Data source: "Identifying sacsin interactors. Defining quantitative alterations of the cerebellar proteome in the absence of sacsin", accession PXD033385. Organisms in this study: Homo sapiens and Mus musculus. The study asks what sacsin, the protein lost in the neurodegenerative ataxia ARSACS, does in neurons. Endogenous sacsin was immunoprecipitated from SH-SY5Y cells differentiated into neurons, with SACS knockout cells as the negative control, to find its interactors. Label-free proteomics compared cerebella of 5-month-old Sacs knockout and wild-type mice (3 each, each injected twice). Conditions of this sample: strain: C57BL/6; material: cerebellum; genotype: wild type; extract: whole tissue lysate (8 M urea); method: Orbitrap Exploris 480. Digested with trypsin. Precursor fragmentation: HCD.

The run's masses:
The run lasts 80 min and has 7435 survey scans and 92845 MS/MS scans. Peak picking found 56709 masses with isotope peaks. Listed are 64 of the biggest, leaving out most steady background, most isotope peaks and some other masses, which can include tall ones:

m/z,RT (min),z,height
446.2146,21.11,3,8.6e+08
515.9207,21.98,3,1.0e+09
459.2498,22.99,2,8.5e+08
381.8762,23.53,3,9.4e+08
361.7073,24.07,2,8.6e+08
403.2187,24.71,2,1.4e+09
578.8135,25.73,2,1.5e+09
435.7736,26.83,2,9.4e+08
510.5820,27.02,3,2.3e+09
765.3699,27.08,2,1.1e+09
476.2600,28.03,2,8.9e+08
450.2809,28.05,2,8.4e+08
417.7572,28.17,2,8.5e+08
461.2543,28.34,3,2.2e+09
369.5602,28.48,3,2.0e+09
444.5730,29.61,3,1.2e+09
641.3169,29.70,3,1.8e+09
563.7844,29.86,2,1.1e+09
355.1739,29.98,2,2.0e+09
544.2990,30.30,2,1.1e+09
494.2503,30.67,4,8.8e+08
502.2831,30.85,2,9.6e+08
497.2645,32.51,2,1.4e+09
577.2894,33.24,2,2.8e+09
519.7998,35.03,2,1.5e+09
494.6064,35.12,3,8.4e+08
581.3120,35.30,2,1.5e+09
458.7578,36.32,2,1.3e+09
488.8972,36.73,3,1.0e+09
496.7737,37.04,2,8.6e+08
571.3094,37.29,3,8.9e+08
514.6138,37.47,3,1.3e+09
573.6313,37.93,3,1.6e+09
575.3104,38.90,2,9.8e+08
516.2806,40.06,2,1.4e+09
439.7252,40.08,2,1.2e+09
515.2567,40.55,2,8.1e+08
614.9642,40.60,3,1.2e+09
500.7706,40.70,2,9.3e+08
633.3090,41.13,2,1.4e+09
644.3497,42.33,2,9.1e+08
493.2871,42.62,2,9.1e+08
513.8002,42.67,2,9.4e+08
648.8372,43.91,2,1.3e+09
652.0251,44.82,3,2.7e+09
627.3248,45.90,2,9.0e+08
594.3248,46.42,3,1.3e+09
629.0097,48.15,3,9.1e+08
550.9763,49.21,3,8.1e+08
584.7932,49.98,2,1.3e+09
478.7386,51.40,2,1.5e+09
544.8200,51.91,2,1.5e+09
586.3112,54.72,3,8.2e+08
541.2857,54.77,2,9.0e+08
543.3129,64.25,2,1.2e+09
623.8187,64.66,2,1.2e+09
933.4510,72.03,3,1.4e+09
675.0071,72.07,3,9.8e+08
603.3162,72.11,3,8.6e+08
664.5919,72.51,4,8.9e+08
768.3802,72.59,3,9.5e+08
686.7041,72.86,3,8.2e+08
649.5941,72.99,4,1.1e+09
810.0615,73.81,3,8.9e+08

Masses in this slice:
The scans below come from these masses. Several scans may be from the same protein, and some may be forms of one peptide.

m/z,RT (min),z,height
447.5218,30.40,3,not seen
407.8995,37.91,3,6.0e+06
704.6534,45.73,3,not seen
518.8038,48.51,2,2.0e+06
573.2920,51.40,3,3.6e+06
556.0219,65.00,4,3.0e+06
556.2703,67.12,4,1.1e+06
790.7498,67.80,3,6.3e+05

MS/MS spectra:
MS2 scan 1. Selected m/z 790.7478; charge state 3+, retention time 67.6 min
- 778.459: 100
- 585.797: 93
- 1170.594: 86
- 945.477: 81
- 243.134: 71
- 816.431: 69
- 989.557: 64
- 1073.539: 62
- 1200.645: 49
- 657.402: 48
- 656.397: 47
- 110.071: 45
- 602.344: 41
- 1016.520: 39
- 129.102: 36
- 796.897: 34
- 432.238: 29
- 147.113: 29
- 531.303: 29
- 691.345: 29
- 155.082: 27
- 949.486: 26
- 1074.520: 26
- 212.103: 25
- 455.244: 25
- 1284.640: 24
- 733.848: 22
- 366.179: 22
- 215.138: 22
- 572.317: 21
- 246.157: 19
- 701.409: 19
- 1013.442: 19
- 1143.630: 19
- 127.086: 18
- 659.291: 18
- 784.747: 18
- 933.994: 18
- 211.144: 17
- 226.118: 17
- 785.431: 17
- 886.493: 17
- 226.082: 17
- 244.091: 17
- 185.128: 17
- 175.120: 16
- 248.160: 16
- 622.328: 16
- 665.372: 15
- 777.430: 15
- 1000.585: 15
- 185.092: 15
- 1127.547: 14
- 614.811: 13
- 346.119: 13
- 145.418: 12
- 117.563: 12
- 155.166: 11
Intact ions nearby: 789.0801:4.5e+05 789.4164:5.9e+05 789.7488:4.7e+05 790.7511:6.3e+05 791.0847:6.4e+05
Shortlist:
#1 GFIHPLLPGGPGGPGAEDVAVWAR	99%
Matched peaks:
* 110.07 = Imm-H
* 127.09 = int PG-CO
* 155.08 = int PG
* 175.12 = y1
* 211.14 = int PL
* 212.10 = int PGG
* 226.12 = int PGA
* 246.16 = y2
* 366.18 = int PGGPG
* 432.24 = y3
* 455.24 = b4
* 531.30 = y4
* 572.32 = b12++
* 585.80 = y11++
* 602.34 = y5
* 665.37 = b6
* 691.35 = y14++
* 701.41 = y6
* 778.46 = b7
* 784.75 = precursor-H2O+++
* 796.90 = y17++
* 816.43 = y7
* 945.48 = y8
* 949.49 = y20-H2O++
* 989.56 = b10
* 1016.52 = y9
* 1073.54 = y10
* 1143.63 = b12
* 1170.59 = y11
* 1200.65 = b13
* 1284.64 = y13

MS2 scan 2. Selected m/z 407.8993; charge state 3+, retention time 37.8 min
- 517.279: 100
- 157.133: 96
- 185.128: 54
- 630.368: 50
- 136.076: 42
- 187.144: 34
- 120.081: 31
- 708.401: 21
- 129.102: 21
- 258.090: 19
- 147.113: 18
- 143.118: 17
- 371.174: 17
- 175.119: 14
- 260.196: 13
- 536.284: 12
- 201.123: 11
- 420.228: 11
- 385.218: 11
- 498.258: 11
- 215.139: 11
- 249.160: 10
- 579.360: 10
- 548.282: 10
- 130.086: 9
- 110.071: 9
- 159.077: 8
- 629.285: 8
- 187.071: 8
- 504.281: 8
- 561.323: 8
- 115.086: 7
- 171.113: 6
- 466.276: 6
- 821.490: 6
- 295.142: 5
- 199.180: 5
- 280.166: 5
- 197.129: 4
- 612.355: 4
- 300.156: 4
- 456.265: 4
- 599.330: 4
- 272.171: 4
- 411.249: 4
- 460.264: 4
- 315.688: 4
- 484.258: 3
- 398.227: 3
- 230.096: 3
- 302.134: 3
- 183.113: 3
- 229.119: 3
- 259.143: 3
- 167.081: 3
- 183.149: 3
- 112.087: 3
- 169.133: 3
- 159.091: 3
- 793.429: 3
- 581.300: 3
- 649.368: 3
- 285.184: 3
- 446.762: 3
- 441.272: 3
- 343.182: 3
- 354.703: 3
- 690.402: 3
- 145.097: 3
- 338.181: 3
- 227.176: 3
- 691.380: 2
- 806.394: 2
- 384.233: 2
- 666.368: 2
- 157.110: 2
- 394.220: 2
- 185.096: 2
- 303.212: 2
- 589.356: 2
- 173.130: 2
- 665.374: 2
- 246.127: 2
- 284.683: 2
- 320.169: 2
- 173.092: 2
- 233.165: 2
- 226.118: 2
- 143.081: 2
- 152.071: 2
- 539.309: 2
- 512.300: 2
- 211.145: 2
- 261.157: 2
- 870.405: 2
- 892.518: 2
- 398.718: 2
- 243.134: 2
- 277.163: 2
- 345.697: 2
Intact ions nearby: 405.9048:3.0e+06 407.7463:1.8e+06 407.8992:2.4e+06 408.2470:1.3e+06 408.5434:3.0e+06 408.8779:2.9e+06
Shortlist:
#1 TLDAIELYRK	99%
Matched peaks:
* 112.09 = Imm-R-NH3
* 129.10 = y1-H2O
* 130.09 = y1-NH3
* 136.08 = Imm-Y
* 147.11 = y1
* 187.14 = a2
* 197.13 = b2-H2O
* 215.14 = b2
* 300.16 = int LDA
* 303.21 = y2
* 345.70 = y5-H2O++
* 354.70 = y5++
* 411.25 = y6++
* 446.76 = y7++
* 466.28 = y3
* 504.28 = y8++
* 579.36 = y4
* 690.40 = y5-H2O
* 691.38 = y5-NH3
* 708.40 = y5
* 821.49 = y6
* 892.52 = y7

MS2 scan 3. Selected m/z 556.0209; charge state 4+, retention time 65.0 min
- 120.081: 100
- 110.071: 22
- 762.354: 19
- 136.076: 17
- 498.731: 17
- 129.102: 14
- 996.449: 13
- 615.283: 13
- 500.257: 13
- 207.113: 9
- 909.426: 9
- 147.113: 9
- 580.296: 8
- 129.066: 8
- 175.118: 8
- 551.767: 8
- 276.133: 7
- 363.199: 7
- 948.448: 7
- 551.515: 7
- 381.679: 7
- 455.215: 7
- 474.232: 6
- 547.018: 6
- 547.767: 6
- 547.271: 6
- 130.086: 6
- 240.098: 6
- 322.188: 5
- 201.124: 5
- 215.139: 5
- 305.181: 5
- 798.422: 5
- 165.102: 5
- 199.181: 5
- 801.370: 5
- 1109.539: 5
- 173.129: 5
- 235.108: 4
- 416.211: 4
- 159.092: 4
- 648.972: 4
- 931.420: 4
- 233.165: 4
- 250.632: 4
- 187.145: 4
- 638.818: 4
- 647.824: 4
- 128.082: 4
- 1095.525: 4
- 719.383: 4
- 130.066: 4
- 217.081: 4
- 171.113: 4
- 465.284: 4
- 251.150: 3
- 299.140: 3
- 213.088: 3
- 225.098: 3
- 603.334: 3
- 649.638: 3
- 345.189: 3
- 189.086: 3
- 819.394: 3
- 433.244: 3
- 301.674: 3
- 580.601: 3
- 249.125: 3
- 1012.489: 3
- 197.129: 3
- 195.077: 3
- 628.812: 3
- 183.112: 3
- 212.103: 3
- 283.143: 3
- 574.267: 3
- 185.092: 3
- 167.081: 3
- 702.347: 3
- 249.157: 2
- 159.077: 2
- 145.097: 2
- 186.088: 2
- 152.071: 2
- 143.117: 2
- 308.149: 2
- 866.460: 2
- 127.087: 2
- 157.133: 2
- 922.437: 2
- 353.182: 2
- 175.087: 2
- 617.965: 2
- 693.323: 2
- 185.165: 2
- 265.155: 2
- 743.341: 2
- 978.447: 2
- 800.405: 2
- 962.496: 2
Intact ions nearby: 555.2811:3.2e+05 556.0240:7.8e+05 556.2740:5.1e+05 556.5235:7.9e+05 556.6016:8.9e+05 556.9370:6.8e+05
Shortlist:
#1 QQILHSEEFLSFFDHSTR	99%
Matched peaks:
* 110.07 = Imm-H
* 120.08 = Imm-F
* 173.13 = int LS-CO
* 175.12 = y1
* 183.11 = int LS-H2O
* 189.09 = int ST
* 201.12 = int LS
* 207.11 = int SF-CO
* 217.08 = int SE
* 225.10 = int HS
* 235.11 = int SF
* 240.10 = b2-NH3
* 250.63 = y4++
* 251.15 = int LH
* 299.14 = y5-H2O++
* 301.67 = b5-H2O++
* 308.15 = y5++
* 345.19 = y3-H2O
* 353.18 = b3-NH3
* 363.20 = y3
* 381.68 = y6++
* 455.22 = y7++
* 465.28 = b4-H2O
* 474.23 = b8-H2O++
* 498.73 = y8++
* 500.26 = y4
* 547.77 = b9-H2O++
* 551.52 = precursor-H2O++++
* 551.77 = precursor-NH3++++
* 603.33 = b5-NH3
* 615.28 = y5
* 617.97 = y15+++
* 628.81 = y10++
* 647.82 = b11-H2O++
* 693.32 = y11++
* 762.35 = y6
* 801.37 = y13++
* 819.39 = b7-NH3
* 909.43 = y7
* 948.45 = b8-NH3
* 978.45 = y8-H2O
* 996.45 = y8
* 1095.53 = b9-NH3
* 1109.54 = y9

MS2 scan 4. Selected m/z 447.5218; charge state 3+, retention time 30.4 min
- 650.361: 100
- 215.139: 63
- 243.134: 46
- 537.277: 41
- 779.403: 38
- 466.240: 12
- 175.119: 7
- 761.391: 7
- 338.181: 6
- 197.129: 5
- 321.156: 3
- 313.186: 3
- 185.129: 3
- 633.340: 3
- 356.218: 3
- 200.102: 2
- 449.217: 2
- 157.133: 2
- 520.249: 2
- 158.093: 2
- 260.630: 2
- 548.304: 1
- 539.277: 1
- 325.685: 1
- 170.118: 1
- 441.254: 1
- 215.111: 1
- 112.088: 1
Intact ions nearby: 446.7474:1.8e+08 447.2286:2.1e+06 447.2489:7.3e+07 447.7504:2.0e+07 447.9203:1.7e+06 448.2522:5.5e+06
Shortlist: no reliable match

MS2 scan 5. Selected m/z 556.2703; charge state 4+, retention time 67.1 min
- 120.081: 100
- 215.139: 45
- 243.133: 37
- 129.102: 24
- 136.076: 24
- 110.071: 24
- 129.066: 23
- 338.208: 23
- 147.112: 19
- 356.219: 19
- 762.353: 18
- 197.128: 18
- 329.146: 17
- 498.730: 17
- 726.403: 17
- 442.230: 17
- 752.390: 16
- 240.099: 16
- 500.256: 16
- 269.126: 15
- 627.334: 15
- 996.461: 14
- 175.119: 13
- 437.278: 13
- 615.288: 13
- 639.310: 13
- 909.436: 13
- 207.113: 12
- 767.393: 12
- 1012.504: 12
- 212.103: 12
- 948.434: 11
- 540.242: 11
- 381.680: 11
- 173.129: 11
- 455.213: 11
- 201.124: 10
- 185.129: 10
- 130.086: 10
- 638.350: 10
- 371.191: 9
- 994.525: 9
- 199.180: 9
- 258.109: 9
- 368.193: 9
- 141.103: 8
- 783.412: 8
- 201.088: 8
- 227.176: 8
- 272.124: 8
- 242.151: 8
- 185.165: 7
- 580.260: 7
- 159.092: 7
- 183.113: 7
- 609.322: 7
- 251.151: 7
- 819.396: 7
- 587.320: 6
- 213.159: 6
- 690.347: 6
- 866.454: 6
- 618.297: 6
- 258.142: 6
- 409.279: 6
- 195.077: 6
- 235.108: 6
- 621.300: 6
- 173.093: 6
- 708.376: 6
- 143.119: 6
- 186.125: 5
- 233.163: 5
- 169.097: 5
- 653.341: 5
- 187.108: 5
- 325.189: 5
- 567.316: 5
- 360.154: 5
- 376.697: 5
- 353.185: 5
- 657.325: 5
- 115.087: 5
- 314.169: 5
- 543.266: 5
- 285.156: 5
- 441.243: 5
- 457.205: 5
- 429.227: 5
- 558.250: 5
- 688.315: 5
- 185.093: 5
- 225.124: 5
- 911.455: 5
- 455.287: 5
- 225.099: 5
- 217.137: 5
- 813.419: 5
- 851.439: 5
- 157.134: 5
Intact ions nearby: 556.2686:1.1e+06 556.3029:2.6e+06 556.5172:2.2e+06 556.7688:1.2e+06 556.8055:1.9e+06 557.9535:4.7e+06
Relative to scan 3, this peptide measures about 1.00 Da heavier. The peaks in common include that scan's y4, y5, y6, y6++, y7, y7++, y8 and y8++.
Shortlist:
#1 Q[+0.9840]QILHSEEFLSFFDHSTR	75%
#2 QQ[+0.9840]ILHSEEFLSFFDHSTR	10%
#3 QQILHSEEFLSFFDHSTR picked at isotope +1	10%
Matched peaks (first sequence):
* 110.07 = Imm-H
* 120.08 = Imm-F
* 175.12 = y1
* 240.10 = b2-H2O
* 258.11 = b2
* 353.19 = b3-H2O
* 371.19 = b3
* 381.68 = y6++
* 455.21 = y7++
* 498.73 = y8++
* 500.26 = y4
* 580.26 = y14+++
* 615.29 = y5
* 657.33 = b11++
* 690.35 = b6-H2O
* 708.38 = b6
* 762.35 = y6
* 819.40 = b7-H2O
* 909.44 = y7
* 948.43 = b8-H2O
* 996.46 = y8

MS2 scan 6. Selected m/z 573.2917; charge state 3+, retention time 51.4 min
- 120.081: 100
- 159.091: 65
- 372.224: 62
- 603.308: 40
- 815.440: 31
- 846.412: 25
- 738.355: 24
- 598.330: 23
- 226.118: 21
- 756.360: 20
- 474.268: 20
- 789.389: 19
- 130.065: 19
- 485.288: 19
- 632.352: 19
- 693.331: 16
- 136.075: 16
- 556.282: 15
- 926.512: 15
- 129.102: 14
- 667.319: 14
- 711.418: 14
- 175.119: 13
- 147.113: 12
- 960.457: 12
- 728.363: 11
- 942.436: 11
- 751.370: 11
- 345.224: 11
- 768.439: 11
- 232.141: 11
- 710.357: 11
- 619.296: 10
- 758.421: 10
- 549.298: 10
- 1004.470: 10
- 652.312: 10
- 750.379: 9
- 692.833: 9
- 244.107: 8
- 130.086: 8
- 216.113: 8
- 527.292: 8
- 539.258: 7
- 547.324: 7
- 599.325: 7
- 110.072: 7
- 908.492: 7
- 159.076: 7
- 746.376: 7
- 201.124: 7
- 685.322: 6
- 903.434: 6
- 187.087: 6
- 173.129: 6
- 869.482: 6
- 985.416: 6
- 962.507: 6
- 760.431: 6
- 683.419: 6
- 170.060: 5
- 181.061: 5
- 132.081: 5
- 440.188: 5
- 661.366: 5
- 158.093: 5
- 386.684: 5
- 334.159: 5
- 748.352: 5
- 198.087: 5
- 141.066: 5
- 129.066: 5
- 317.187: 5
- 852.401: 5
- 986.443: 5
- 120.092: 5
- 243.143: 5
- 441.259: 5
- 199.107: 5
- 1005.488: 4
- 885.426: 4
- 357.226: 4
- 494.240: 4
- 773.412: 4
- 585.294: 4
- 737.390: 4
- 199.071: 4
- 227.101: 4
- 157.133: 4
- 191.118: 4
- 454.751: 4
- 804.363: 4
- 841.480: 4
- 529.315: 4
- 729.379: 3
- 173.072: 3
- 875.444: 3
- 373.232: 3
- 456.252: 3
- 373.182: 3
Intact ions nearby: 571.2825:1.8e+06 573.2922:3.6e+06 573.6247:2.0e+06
Shortlist:
#1 EDGRVQAFGWSLPQK	99%
Matched peaks:
* 120.08 = Imm-F
* 129.10 = y1-H2O
* 130.09 = y1-NH3
* 147.11 = y1
* 159.09 = Imm-W
* 334.16 = b6-H2O++
* 372.22 = y3
* 440.19 = b4-H2O
* 441.26 = int GRVQ
* 539.26 = b5-H2O
* 667.32 = b6-H2O
* 685.32 = b6
* 728.36 = a7
* 737.39 = y13++
* 738.36 = b7-H2O
* 756.36 = b7
* 758.42 = y6
* 815.44 = y7
* 885.43 = b8-H2O
* 903.43 = b8
* 942.44 = b9-H2O
* 960.46 = b9
* 962.51 = y8
Probably mixed in: QRLEALGTGWEELGR, 3+, precursor 572.30. Ions: y1 175.12, y2 232.14, y3 345.22, y4 474.27, b4 527.29, b5 598.33, y5 603.31, b6 711.42, b7 768.44, y6 789.39, y7 846.41, b8 869.48

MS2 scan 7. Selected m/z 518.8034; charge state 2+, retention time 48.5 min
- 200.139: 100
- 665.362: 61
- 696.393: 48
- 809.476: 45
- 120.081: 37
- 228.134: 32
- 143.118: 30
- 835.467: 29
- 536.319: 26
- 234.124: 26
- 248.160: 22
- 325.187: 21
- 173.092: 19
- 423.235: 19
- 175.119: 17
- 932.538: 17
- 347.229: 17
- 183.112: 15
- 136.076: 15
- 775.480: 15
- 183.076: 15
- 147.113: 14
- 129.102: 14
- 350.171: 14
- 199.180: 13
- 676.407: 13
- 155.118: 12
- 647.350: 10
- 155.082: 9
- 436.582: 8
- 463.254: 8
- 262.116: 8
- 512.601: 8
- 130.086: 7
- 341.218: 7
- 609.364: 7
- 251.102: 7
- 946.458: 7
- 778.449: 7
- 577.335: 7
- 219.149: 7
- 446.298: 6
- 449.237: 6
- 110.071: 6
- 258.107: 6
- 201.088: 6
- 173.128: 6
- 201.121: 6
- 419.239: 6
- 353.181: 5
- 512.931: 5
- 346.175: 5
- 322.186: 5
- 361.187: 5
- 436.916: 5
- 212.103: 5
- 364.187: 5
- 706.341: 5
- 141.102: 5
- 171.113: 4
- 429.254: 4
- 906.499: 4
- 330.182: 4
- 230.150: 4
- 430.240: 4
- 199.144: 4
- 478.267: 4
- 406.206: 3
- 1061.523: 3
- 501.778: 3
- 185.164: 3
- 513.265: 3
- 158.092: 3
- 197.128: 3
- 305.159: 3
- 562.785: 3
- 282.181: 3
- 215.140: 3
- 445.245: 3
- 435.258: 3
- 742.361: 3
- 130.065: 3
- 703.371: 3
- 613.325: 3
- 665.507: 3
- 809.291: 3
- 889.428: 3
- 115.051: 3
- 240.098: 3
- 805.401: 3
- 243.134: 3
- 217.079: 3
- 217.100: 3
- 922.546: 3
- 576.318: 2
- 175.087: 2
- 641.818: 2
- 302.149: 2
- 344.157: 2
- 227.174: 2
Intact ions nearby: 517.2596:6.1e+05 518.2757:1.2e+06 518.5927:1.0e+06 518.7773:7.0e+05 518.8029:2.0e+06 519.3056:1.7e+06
Shortlist:
#1 NLISYVVTK	99%
Matched peaks:
* 129.10 = y1-H2O
* 130.09 = y1-NH3
* 136.08 = Imm-Y
* 147.11 = y1
* 200.14 = a2
* 215.14 = y4-NH3++
* 228.13 = b2
* 230.15 = y2-H2O
* 248.16 = y2
* 341.22 = b3
* 346.18 = int ISY-H2O
* 347.23 = y3
* 350.17 = int SYV
* 364.19 = int ISY
* 446.30 = y4
* 449.24 = int SYVV
* 463.25 = int ISYV
* 609.36 = y5
* 696.39 = y6
* 809.48 = y7
Probably mixed in: NFVVVMVTK, 2+, precursor 518.79. Ions: b2 262.12, b3 361.19, y4 478.27, y5 577.34, y6 676.41, y7 775.48, y8 922.55

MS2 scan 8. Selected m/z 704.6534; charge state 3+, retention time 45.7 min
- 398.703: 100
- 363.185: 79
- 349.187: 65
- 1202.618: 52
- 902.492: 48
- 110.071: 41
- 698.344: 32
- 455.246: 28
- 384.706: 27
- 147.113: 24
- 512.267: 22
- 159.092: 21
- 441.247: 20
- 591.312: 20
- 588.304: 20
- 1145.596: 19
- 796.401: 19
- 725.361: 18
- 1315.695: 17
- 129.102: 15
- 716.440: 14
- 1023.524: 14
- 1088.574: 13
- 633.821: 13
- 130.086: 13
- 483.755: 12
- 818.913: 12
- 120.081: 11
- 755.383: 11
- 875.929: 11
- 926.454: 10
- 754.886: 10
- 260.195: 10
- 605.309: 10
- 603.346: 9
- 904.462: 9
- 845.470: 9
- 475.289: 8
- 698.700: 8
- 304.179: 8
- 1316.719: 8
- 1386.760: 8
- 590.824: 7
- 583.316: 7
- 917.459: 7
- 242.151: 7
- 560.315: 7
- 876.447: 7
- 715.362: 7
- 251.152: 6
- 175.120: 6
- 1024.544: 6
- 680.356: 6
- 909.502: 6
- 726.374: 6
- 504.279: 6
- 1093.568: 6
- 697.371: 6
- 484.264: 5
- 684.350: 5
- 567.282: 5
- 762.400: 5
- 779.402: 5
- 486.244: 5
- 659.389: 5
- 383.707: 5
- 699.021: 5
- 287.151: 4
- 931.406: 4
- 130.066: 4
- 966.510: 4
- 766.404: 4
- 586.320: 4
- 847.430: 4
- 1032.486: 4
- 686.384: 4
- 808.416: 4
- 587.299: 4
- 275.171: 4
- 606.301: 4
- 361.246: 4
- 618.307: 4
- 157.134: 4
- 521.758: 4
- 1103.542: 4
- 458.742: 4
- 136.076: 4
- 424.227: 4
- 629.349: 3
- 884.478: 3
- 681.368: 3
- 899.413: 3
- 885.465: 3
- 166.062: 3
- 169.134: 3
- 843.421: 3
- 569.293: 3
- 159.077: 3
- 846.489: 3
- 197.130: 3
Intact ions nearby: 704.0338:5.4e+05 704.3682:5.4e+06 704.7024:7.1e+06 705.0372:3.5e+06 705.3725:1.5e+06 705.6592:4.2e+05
Shortlist: unidentified

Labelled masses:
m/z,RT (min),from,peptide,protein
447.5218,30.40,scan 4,unknown,-
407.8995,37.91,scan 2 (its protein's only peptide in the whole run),TLDAIELYRK,Wdr35 (rests on one peptide)
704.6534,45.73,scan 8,unknown,-
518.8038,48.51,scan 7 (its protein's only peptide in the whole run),NLISYVVTK,Letmd1 (rests on one peptide)
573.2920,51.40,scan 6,EDGRVQAFGWSLPQK,Spag9
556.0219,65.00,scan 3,QQILHSEEFLSFFDHSTR,Dync1i2
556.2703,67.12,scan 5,Q[+0.9840]QILHSEEFLSFFDHSTR (modification uncertain),Dync1i2
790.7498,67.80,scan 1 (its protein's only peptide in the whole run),GFIHPLLPGGPGGPGAEDVAVWAR,Megf8 (rests on one peptide)